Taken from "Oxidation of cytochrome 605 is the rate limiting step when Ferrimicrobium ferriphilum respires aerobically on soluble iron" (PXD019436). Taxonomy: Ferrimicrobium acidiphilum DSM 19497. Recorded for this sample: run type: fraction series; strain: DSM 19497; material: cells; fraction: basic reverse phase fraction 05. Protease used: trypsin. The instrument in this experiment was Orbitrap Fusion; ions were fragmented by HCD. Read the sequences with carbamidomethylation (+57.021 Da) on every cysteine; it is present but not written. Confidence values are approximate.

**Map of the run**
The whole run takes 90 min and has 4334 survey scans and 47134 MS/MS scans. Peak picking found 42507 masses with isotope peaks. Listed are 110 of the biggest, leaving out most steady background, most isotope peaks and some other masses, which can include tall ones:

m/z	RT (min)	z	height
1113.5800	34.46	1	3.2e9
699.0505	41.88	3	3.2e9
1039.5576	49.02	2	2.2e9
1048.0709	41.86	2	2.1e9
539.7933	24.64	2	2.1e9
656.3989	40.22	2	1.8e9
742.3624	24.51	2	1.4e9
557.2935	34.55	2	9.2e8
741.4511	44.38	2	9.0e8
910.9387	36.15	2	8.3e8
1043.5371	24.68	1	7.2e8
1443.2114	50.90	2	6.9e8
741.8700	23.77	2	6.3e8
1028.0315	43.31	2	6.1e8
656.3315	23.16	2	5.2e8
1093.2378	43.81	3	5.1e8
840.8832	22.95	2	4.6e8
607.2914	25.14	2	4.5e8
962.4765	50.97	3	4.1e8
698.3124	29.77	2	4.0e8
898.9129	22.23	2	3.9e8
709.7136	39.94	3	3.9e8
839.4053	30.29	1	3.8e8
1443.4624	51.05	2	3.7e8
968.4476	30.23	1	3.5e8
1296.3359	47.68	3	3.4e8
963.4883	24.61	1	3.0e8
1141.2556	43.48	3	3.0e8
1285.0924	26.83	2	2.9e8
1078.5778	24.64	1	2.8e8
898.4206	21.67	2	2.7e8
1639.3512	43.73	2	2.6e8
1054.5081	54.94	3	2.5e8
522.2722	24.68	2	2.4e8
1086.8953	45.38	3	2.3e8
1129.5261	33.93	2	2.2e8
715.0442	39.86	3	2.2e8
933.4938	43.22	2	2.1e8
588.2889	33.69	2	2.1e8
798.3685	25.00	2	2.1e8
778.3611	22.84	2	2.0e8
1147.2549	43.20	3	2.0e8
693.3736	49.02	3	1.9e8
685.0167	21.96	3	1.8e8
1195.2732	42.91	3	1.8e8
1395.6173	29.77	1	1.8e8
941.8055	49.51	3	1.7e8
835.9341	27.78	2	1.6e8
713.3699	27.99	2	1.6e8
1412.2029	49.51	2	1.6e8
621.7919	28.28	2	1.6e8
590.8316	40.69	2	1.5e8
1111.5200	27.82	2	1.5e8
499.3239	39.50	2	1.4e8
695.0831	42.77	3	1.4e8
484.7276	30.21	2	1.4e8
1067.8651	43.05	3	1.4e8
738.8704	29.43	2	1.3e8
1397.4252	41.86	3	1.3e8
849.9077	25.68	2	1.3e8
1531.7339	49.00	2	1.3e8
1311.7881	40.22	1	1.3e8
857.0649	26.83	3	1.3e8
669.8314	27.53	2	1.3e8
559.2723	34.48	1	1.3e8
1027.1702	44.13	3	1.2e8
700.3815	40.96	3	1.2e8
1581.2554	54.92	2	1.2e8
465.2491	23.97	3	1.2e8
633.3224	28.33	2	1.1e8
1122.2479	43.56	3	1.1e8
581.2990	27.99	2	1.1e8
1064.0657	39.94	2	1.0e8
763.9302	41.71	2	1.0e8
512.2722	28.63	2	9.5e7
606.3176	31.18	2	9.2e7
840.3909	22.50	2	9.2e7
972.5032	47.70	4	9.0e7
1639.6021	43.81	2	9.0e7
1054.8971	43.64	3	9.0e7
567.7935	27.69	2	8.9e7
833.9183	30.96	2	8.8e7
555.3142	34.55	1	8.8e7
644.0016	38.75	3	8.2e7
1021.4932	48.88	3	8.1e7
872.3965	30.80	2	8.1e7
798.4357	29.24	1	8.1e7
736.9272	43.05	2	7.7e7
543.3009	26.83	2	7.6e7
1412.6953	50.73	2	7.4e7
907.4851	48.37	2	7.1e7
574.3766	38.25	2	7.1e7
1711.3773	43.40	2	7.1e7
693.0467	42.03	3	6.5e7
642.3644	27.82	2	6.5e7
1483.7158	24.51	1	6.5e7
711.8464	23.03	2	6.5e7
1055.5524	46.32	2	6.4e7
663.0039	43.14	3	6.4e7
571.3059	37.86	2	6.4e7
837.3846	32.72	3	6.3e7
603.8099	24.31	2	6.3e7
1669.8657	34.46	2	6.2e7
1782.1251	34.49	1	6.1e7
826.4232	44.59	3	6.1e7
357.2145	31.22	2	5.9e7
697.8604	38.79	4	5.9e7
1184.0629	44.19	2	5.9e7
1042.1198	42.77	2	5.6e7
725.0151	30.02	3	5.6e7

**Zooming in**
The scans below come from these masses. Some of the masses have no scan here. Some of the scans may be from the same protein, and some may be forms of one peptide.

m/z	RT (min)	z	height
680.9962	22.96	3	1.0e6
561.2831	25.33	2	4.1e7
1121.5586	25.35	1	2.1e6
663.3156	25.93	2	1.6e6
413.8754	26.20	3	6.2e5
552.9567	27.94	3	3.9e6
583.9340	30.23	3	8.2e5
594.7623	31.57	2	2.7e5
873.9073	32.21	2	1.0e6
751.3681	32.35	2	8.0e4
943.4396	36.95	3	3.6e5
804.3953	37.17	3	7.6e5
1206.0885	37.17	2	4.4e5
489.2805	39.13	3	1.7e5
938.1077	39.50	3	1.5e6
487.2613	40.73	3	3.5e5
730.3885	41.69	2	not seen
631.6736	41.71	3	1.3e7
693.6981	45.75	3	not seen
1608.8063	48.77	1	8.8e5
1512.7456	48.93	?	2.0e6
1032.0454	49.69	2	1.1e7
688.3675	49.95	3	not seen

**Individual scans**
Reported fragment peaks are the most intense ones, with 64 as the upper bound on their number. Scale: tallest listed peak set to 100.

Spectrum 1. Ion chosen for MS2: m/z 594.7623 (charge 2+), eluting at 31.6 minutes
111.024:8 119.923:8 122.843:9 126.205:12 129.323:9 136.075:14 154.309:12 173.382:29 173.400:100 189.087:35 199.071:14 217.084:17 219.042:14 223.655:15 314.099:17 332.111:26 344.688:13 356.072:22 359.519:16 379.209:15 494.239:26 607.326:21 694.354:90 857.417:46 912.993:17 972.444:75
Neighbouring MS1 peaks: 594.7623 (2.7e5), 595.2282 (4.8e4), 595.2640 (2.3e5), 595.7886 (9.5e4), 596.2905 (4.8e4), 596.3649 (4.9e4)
Possible peptides:
1) DTDYSIDGFR (confidence 99%)
Peak identities: {"immonium Y": 136.075, "a2": 189.087, "b2-H2O": 199.071, "b2": 217.084, "b3-H2O": 314.099, "b3": 332.111, "y3": 379.209, "y4": 494.239, "y5": 607.326, "y6": 694.354, "y7": 857.417, "y8": 972.444}

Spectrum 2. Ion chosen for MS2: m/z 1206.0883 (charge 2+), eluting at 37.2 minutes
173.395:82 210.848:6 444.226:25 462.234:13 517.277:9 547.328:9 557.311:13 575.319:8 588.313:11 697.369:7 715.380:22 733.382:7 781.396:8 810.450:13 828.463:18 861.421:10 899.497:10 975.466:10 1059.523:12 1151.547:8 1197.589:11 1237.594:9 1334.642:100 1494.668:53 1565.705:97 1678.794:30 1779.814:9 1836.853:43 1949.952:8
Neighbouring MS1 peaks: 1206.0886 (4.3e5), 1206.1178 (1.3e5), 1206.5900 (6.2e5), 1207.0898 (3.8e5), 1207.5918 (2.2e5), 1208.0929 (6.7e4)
Possible peptides:
1) SVFGAIGTIACPSSTTCLAGGQGAK (confidence 90%)
Peak identities: {"b5-H2O": 444.226, "b5": 462.234, "y6": 517.277, "a6": 547.328, "b6-H2O": 557.311, "b6": 575.319, "y7": 588.313, "b8-H2O": 715.380, "b8": 733.382, "b9-H2O": 828.463, "y9": 861.421, "b10-H2O": 899.497, "y20 2+": 975.466, "b11-H2O": 1059.523, "precursor-NH3 2+": 1197.589, "y13": 1237.594, "y14": 1334.642, "y15": 1494.668, "y16": 1565.705, "y17": 1678.794, "y18": 1779.814, "y19": 1836.853, "y20": 1949.952}

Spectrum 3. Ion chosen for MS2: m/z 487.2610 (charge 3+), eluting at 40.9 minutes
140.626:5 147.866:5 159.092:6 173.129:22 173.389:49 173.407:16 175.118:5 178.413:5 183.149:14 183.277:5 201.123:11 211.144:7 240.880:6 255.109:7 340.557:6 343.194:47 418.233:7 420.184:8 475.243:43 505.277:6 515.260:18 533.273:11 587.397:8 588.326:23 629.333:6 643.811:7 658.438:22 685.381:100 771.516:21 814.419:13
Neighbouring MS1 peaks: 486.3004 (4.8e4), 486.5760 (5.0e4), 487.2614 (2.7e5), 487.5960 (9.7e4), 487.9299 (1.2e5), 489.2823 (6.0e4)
Possible peptides:
1) FANSILEPLWNR (confidence 60%)
2) FANSLLEPLWNR (confidence 40%)
These differ only by I and L, which have the same mass.
Peak identities, assuming the first: {"immonium W": 159.092, "int SI-CO": 173.129, "y1": 175.118, "int PL-CO": 183.149, "int SI": 201.123, "int PL": 211.144, "y5 2+": 343.194, "b4": 420.184, "y3": 475.243, "a5": 505.277, "b5-H2O": 515.260, "b5": 533.273, "y4": 588.326, "b6-NH3": 629.333, "y5": 685.381, "y6": 814.419}

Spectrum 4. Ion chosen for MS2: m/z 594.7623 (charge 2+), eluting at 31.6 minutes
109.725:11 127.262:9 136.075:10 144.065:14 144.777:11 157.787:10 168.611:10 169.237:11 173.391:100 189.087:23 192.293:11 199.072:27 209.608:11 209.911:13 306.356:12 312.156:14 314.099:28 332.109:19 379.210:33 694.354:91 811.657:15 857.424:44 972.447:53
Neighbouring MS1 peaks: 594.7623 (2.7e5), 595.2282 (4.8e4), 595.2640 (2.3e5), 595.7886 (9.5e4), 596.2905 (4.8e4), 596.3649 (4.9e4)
Same precursor as scan 1 and at about the same time. The peaks in common include scan 1's b3, y3, y6, y7 and y8.
Possible peptides:
1) DTDYSIDGFR (confidence 90%)
Peak identities: {"immonium Y": 136.075, "a2": 189.087, "b2-H2O": 199.072, "b3-H2O": 314.099, "b3": 332.109, "y3": 379.210, "y6": 694.354, "y7": 857.424, "y8": 972.447}

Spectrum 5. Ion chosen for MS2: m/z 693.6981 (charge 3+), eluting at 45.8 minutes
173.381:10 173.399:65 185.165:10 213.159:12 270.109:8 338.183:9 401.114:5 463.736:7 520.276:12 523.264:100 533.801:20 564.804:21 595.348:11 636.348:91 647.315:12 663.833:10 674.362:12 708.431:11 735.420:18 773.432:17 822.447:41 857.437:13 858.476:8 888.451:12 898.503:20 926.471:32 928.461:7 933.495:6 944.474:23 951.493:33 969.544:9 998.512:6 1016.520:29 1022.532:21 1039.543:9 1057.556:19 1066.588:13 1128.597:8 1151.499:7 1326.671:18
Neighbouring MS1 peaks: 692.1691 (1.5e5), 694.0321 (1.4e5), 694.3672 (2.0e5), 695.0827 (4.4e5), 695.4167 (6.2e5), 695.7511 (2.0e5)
Possible peptides:
1) VLASM(ox)EPLSLAESVLGQYR (confidence 99%)
Peak identities: {"a2": 185.165, "b2": 213.159, "y2": 338.183, "y4": 523.264, "y5": 636.348, "b6": 647.315, "y6": 735.420, "y7": 822.447, "b8": 857.437, "b9-H2O": 926.471, "y8-H2O": 933.495, "b9": 944.474, "y8": 951.493, "y9": 1022.532, "b10-H2O": 1039.543, "b10": 1057.556, "b11": 1128.597, "b13-H2O": 1326.671}

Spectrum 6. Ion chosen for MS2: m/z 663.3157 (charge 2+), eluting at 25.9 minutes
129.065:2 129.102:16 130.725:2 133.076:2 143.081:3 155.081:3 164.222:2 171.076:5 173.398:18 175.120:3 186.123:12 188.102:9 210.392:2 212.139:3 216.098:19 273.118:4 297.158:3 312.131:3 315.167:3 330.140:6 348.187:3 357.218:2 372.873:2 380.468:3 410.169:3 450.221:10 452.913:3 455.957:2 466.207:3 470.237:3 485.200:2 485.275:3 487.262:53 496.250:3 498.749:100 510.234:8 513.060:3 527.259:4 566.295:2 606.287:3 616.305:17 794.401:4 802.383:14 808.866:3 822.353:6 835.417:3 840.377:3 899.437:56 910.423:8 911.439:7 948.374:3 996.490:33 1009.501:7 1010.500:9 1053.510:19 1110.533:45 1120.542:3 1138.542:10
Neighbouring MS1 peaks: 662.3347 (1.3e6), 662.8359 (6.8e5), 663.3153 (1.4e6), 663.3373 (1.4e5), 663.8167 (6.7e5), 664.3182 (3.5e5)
Possible peptides:
1) NTGGPPWEPSQR (confidence 99%)
Peak identities: {"int GP": 155.081, "y1": 175.120, "a2": 188.102, "b2": 216.098, "b3": 273.118, "b4-H2O": 312.131, "b4": 330.140, "b5-NH3": 410.169, "y7 2+": 450.221, "y4-NH3": 470.237, "y4": 487.262, "y8 2+": 498.749, "int PPWE": 510.234, "y9 2+": 527.259, "y5": 616.305, "y6": 802.383, "y7": 899.437, "y8": 996.490, "y9": 1053.510, "y10": 1110.533}

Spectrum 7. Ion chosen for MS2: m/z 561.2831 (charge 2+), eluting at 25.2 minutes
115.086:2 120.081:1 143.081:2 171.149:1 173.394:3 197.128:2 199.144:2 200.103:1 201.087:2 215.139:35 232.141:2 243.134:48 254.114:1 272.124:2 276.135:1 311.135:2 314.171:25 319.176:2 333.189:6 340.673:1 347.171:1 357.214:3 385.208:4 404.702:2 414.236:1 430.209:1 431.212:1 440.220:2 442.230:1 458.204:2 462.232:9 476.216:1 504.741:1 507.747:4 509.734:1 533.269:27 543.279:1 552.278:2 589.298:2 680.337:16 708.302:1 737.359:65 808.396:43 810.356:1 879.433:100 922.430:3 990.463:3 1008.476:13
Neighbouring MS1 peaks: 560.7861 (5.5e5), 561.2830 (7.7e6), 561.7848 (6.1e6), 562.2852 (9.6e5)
Possible peptides:
1) LEAAGFAETGR (confidence 99%)
Peak identities: {"int AA-CO": 115.086, "immonium F": 120.081, "int AA": 143.081, "int AAG": 200.103, "int EA": 201.087, "a2": 215.139, "y2": 232.141, "b2": 243.134, "int EAA-H2O": 254.114, "int EAA": 272.124, "int AGF": 276.135, "b3": 314.171, "y3": 333.189, "y6 2+": 340.673, "int AAGF": 347.171, "a4": 357.214, "b4": 385.208, "y8 2+": 404.702, "a5": 414.236, "y9-H2O 2+": 431.212, "y9 2+": 440.220, "b5": 442.230, "y4": 462.232, "y10 2+": 504.741, "y5": 533.269, "precursor-H2O 2+": 552.278, "b6": 589.298, "y6": 680.337, "y7": 737.359, "y8": 808.396, "y9": 879.433, "y10-H2O": 990.463, "y10": 1008.476}

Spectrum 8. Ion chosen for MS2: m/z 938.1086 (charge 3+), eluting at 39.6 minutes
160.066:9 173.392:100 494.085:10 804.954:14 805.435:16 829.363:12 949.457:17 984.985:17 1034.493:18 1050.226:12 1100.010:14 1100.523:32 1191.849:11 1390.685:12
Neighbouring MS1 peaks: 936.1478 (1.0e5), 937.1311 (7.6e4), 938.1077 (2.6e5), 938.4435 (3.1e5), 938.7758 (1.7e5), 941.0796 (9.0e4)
Possible peptides:
1) ELNEQMVAGVEHENPDEFILLDDR (confidence 60%)
Peak identities: {"y16 2+": 949.457, "y17 2+": 984.985, "y18 2+": 1034.493, "y19 2+": 1100.010}

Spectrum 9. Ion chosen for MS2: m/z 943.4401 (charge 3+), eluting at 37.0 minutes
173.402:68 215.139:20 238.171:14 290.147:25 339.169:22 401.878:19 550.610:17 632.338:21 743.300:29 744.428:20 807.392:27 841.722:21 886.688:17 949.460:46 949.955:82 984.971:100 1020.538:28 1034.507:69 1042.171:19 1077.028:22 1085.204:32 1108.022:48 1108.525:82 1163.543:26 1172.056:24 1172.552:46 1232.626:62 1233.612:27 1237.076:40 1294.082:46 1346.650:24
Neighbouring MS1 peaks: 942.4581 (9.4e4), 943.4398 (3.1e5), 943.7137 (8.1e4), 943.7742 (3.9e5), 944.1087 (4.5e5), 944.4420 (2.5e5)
Possible peptides:
1) ELNEQM(ox)VAGVEHENPDEFILLDDR (confidence 90%)
Peak identities: {"a2": 215.139, "y2": 290.147, "b3-H2O": 339.169, "b6-H2O": 743.300, "y6": 744.428, "y16 2+": 949.460, "y16 2+ iso1": 949.955, "y17 2+": 984.971, "y8": 1020.538, "y18 2+": 1034.507, "y19 2+": 1108.022, "y19 2+ iso1": 1108.525, "y20-NH3 2+": 1163.543, "y20 2+": 1172.056, "y20 2+ iso1": 1172.552, "y10": 1232.626, "y11": 1346.650}

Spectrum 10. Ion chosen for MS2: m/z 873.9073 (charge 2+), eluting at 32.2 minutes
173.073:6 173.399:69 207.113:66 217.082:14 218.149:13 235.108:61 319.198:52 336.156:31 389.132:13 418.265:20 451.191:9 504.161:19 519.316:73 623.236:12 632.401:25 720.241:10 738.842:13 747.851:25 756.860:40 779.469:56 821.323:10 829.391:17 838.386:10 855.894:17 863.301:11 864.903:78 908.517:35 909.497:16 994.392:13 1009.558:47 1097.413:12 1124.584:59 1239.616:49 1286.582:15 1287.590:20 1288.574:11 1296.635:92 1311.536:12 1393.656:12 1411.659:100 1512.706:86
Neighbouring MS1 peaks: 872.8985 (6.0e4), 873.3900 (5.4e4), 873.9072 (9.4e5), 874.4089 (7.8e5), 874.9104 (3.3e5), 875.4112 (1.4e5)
Possible peptides:
1) AYTDGDDTEFITVTAK (confidence 99%)
Peak identities: {"a2": 207.113, "int TD": 217.082, "y2": 218.149, "b2": 235.108, "y3": 319.198, "b3": 336.156, "int TDGD": 389.132, "y4": 418.265, "y5": 519.316, "b6": 623.236, "y6": 632.401, "b7-H2O": 720.241, "y14-H2O 2+": 747.851, "y14 2+": 756.860, "y7": 779.469, "y15-H2O 2+": 829.391, "y15 2+": 838.386, "precursor-H2O 2+": 864.903, "y8": 908.517, "y9": 1009.558, "b10-H2O": 1097.413, "y10": 1124.584, "y11": 1239.616, "y12": 1296.635, "b12-H2O": 1311.536, "y13-H2O": 1393.656, "y13": 1411.659, "y14": 1512.706}

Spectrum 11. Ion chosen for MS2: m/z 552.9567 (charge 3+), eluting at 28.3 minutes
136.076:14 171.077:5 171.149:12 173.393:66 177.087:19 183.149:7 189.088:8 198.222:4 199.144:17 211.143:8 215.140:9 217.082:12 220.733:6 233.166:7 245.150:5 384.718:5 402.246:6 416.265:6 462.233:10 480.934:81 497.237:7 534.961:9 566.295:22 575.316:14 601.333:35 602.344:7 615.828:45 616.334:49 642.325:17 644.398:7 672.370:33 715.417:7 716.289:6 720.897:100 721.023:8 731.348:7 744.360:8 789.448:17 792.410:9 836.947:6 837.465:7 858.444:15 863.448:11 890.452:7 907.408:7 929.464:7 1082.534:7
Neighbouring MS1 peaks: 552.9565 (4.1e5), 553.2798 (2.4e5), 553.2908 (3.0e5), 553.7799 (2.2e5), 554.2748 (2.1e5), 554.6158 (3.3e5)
Possible peptides:
1) TDPLVTRDDVEGIAR (confidence 90%)
Peak identities: {"a2": 189.088, "b2": 217.082, "y4": 416.265, "y13 3+": 480.934, "y10 2+": 566.295, "y11 2+": 615.828, "y11 2+ iso1": 616.334, "y12 2+": 672.370, "y13 2+": 720.897}

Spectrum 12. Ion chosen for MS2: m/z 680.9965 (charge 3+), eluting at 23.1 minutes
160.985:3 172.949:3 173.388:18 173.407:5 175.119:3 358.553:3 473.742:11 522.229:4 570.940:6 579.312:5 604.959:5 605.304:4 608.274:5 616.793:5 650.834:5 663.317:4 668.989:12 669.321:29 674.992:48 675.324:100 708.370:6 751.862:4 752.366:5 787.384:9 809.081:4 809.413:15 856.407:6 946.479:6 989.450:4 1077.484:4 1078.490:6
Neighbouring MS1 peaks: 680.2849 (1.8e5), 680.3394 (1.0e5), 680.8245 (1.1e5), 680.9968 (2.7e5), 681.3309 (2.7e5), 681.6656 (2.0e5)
Possible peptides:
1) QTTHASDGSPLHTEAGYIR (confidence 90%)
Peak identities: {"y1": 175.119, "y8 2+": 473.742, "b5-NH3": 522.229, "y16 3+": 570.940, "b6-H2O": 608.274, "b12 2+": 616.793, "y12 2+": 650.834, "precursor-H2O 3+": 674.992, "precursor-NH3 3+": 675.324, "y6": 708.370, "y14 2+": 751.862, "y14 2+ iso1": 752.366, "y15 2+": 787.384, "y7": 809.413, "y8": 946.479, "b11-H2O": 1077.484, "b11-NH3": 1078.490}

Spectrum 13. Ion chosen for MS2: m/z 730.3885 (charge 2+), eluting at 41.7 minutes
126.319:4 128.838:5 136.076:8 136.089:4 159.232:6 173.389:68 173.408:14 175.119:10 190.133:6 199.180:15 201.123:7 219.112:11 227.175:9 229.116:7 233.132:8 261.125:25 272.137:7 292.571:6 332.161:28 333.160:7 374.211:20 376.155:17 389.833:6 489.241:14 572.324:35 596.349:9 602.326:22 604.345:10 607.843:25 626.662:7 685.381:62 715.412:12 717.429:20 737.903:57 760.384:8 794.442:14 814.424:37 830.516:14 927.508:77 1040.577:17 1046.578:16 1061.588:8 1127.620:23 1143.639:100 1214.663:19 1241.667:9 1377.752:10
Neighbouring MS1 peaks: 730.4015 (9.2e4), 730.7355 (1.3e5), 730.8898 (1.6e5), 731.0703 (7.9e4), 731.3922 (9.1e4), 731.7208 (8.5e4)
Possible peptides:
1) FANSILEPLWNR (confidence 60%)
2) FANSLLEPLWNR (confidence 40%)
These differ only by I and L, which have the same mass.
Peak identities, assuming the first: {"y1": 175.119, "b2": 219.112, "y2-NH3": 272.137, "b3": 333.160, "y5": 685.381, "y6": 814.424, "y7": 927.508, "y8": 1040.577, "y9": 1127.620, "y10": 1241.667}

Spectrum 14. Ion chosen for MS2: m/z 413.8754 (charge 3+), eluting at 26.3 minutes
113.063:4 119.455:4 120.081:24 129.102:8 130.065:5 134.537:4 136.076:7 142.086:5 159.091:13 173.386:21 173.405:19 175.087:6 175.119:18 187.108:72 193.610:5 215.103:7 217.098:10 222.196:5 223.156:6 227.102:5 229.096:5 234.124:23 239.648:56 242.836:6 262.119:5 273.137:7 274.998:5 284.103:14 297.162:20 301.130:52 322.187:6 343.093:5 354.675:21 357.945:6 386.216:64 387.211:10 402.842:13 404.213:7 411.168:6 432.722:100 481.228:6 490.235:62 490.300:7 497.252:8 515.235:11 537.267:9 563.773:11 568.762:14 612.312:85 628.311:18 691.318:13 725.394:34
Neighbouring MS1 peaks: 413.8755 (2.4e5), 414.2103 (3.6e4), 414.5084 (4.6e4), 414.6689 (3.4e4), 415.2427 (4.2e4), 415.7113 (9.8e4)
Possible peptides:
1) DVYHLPEPNR (confidence 99%)
Peak identities: {"immonium Y": 136.076, "y1": 175.119, "a2": 187.108, "y3 2+": 193.610, "b2": 215.103, "y3": 386.216, "y4-H2O": 497.252, "y5": 612.312, "b5": 628.311, "y6": 725.394}

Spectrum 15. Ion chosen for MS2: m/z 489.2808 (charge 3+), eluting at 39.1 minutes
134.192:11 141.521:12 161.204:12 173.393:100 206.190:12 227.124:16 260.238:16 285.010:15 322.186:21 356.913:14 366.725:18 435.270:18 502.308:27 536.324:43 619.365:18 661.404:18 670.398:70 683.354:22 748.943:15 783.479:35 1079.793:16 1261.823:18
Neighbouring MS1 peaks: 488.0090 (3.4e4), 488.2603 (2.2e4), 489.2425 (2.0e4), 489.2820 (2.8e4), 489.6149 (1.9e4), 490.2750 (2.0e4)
Possible peptides:
1) KM(ox)LLPALM(ox)TLFR (confidence 99%)
Peak identities: {"y2": 322.186, "y3": 435.270, "b4": 502.308, "y4": 536.324, "b6": 670.398, "y5": 683.354, "b7": 783.479}

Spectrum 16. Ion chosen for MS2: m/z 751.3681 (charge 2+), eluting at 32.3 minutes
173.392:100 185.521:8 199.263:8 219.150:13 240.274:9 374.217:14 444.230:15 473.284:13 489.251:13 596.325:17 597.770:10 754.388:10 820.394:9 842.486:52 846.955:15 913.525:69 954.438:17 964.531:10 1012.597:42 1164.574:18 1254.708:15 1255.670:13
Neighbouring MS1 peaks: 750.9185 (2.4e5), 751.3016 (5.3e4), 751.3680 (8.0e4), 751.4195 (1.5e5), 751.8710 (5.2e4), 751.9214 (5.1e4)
Possible peptides:
1) LDRGPGNEDPITFA (confidence 60%)
Peak identities: {"b6": 596.325, "b9": 954.438, "b11": 1164.574}

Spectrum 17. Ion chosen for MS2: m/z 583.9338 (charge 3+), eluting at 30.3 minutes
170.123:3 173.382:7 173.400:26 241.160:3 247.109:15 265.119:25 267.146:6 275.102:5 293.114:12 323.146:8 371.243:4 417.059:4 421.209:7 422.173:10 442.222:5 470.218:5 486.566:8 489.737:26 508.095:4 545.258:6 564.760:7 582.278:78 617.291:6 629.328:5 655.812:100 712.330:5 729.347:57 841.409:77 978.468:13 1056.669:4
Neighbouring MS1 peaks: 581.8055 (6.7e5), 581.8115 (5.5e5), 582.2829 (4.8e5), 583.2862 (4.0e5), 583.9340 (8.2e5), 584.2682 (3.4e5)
Possible peptides:
1) EYFFGQHPDEEVPR (confidence 99%)
Peak identities: {"a2": 265.119, "b2-H2O": 275.102, "b2": 293.114, "int GQH": 323.146, "y3": 371.243, "y7 2+": 421.209, "b3-H2O": 422.173, "int FGQH": 470.218, "y12 3+": 486.566, "y8 2+": 489.737, "y9-NH3 2+": 545.258, "y10 2+": 582.278, "y5": 629.328, "y11 2+": 655.812, "y12 2+": 729.347, "y7": 841.409, "y8": 978.468}

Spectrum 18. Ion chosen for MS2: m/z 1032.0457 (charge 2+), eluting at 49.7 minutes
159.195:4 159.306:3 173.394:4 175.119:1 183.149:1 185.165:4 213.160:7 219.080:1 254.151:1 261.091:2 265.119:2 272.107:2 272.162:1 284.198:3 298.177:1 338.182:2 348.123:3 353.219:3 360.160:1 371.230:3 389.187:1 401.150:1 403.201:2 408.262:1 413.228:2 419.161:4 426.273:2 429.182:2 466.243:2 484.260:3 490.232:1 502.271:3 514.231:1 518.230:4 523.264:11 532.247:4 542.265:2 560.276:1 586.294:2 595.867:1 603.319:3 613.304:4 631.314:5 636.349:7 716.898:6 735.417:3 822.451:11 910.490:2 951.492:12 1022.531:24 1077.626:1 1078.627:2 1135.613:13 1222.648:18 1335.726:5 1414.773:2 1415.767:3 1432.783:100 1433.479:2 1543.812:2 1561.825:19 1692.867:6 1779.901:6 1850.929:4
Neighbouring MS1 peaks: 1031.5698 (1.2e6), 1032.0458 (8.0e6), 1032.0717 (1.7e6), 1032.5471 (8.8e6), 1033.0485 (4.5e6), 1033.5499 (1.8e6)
Compared with scan 5, the neutral mass is about 16.00 Da lighter. Shared peaks include scan 5's b2, y2, y4, y5, y6, y7, y8 and y9. Moved by the same mass: scan 5's b6 to 631.314.
Possible peptides:
1) VLASMEPLSLAESVLGQYR (confidence 99%)
Peak identities: {"y1": 175.119, "a2": 185.165, "b2": 213.160, "int SM": 219.080, "int LAS-H2O": 254.151, "int ME": 261.091, "int LAS": 272.162, "b3": 284.198, "int PLS": 298.177, "y2": 338.182, "int SME": 348.123, "b4-H2O": 353.219, "b4": 371.230, "int LASM": 403.201, "int ASME": 419.161, "y3": 466.243, "b5-H2O": 484.260, "b5": 502.271, "y4": 523.264, "y11-NH3 2+": 603.319, "b6-H2O": 613.304, "b6": 631.314, "y5": 636.349, "y13 2+": 716.898, "y6": 735.417, "y7": 822.451, "y8": 951.492, "y9": 1022.531, "y10": 1135.613, "y11": 1222.648, "y12": 1335.726, "y13-H2O": 1414.773, "y13-NH3": 1415.767, "y13": 1432.783, "y14-H2O": 1543.812, "y14": 1561.825, "y15": 1692.867, "y16": 1779.901, "y17": 1850.929}

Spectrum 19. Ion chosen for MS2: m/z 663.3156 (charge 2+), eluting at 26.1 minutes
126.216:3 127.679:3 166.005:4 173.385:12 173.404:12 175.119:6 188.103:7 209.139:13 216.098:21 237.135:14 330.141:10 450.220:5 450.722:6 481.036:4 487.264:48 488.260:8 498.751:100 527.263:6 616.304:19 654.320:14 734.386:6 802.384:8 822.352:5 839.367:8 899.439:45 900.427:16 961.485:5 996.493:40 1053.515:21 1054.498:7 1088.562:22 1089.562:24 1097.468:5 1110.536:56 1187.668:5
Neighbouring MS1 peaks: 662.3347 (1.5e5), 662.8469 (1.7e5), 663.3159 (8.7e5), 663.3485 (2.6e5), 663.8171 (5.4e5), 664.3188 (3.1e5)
The same precursor as scan 6 and at about the same time. The peaks in common include scan 6's y6, y7, y7 2+, y8, y8 2+, y9, y9 2+ and y10.
Possible peptides:
1) NTGGPPWEPSQR (confidence 99%)
Peak identities: {"y1": 175.119, "a2": 188.103, "b2": 216.098, "b4": 330.141, "y7 2+": 450.220, "y4": 487.264, "y8 2+": 498.751, "y9 2+": 527.263, "y5": 616.304, "precursor-H2O 2+": 654.320, "y6": 802.384, "b8-NH3": 822.352, "b8": 839.367, "y7": 899.439, "y8": 996.493, "y9": 1053.515, "y10": 1110.536}

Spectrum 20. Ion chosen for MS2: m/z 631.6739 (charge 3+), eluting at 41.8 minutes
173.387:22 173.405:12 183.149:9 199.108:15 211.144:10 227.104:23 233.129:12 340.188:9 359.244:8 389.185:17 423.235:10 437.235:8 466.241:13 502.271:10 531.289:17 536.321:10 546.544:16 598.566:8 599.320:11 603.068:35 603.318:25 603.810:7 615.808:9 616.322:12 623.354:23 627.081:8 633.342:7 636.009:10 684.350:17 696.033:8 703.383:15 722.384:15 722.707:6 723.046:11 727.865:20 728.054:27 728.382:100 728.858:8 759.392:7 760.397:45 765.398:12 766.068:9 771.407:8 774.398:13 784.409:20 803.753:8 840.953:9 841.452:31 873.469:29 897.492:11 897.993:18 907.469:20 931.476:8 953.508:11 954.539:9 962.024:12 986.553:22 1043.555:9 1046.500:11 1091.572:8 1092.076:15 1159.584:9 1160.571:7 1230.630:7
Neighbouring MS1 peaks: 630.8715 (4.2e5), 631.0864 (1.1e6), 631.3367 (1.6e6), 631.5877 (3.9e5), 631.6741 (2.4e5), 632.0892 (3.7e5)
Possible peptides:
1) MREIPFVLFGATGDLAR (confidence 90%)
Peak identities: {"y3": 359.244, "b7 2+": 437.235, "y10-NH3 2+": 502.271, "y5": 531.289, "y7": 703.383, "y8": 760.397, "b6": 774.398, "b7": 873.469, "y9": 907.469, "b8": 986.553}

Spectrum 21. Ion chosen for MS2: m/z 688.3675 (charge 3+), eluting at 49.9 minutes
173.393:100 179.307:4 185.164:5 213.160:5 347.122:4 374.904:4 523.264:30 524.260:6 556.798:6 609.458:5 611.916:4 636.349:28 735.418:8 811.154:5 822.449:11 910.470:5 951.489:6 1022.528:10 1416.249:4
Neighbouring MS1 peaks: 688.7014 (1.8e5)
Same neutral mass as scan 18, in a different charge state and at about the same time. The peaks in common include that scan's b2, y4, y5, y6, y7, y8 and y9.
Possible peptides:
1) VLASMEPLSLAESVLGQYR (confidence 90%)
Peak identities: {"a2": 185.164, "b2": 213.160, "y4": 523.264, "y5": 636.349, "y6": 735.418, "y7": 822.449, "b9-H2O": 910.470, "y8": 951.489, "y9": 1022.528}

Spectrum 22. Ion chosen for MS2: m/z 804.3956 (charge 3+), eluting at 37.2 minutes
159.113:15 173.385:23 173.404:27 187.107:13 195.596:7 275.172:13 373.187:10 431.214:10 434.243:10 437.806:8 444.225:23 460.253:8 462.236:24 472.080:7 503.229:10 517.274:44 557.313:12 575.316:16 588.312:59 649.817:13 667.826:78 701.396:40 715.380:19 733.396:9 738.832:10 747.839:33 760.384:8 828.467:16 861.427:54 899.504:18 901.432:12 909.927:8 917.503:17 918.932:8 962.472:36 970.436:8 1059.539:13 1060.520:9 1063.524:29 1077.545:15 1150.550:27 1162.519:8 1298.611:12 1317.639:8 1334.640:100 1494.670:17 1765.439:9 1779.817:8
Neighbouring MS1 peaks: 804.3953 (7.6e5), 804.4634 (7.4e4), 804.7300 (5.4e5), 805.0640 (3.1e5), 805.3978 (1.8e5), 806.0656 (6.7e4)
Same neutral mass as scan 2, at another charge and at about the same time. The peaks in common include that scan's b5, b6, b8, y6, y7, y9, y14 and y15.
Possible peptides:
1) SVFGAIGTIACPSSTTCLAGGQGAK (confidence 99%)
Peak identities: {"a2": 159.113, "b2": 187.107, "y3": 275.172, "b4-H2O": 373.187, "y9 2+": 431.214, "a5": 434.243, "b5-H2O": 444.225, "y5": 460.253, "b5": 462.236, "y6": 517.274, "b6-H2O": 557.313, "b6": 575.316, "y7": 588.312, "y14 2+": 667.826, "y8": 701.396, "b8-H2O": 715.380, "b8": 733.396, "y15-H2O 2+": 738.832, "y15 2+": 747.839, "b9-H2O": 828.467, "y9": 861.427, "b10-H2O": 899.504, "y19-H2O 2+": 909.927, "b10": 917.503, "y19 2+": 918.932, "y10": 962.472, "b11-H2O": 1059.539, "y11": 1063.524, "b11": 1077.545, "y12": 1150.550, "y14": 1334.640, "y15": 1494.670}

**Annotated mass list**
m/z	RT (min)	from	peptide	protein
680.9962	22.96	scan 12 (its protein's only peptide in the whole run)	QTTHASDGSPLHTEAGYIR	THAP4-like heme-binding domain-containing protein (A0A0D8FS60) (rests on one peptide)
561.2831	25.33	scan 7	LEAAGFAETGR	zwf1
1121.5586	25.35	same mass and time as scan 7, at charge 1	LEAAGFAETGR	zwf1
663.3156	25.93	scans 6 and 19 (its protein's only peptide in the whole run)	NTGGPPWEPSQR	DUF4232 domain-containing protein (A0A0D8FWV4) (rests on one peptide)
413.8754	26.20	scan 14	DVYHLPEPNR	zwf1
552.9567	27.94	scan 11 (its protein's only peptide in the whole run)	TDPLVTRDDVEGIAR	mcbR3 (rests on one peptide)
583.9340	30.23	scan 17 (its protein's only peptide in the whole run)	EYFFGQHPDEEVPR	VWA domain containing CoxE-like protein (A0A0D8FYM2) (rests on one peptide)
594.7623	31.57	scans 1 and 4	DTDYSIDGFR	zwf1
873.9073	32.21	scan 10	AYTDGDDTEFITVTAK	Fic/DOC family protein (A0A0D8FTK0)
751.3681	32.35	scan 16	LDRGPGNEDPITFA (uncertain)	Fic/DOC family protein (A0A0D8FTK0), if the peptide is right
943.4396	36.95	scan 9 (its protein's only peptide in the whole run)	ELNEQM(ox)VAGVEHENPDEFILLDDR	Colanic acid/biofilm transcriptional regulator (A0A0D8FVD7) (rests on one peptide)
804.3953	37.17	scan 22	SVFGAIGTIACPSSTTCLAGGQGAK	Ycf48-like protein (A0A0D8FWB3)
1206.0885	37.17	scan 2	SVFGAIGTIACPSSTTCLAGGQGAK	Ycf48-like protein (A0A0D8FWB3)
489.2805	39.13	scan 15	KM(ox)LLPALM(ox)TLFR	zwf1
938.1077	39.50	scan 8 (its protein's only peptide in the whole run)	ELNEQMVAGVEHENPDEFILLDDR (uncertain)	Colanic acid/biofilm transcriptional regulator (A0A0D8FVD7), if the peptide is right (rests on one peptide)
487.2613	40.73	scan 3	FANSILEPLWNR (I or L uncertain)	zwf1
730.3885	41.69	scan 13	FANSILEPLWNR (I or L uncertain)	zwf1
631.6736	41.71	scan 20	MREIPFVLFGATGDLAR	zwf1
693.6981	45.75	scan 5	VLASM(ox)EPLSLAESVLGQYR	zwf1
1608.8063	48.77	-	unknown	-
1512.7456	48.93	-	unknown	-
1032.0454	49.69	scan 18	VLASMEPLSLAESVLGQYR	zwf1
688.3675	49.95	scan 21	VLASMEPLSLAESVLGQYR	zwf1

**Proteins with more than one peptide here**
- Scans 1, 3, 4, 5, 7, 13, 14, 15, 18, 20 and 21: 7 peptides of Glucose-6-phosphate 1-dehydrogenase (zwf1, A0A0D8FXE6). These scans cover residues 1-29, 43-52, 121-131, 181-192, 256-274 and 339-348 of its 455 residues.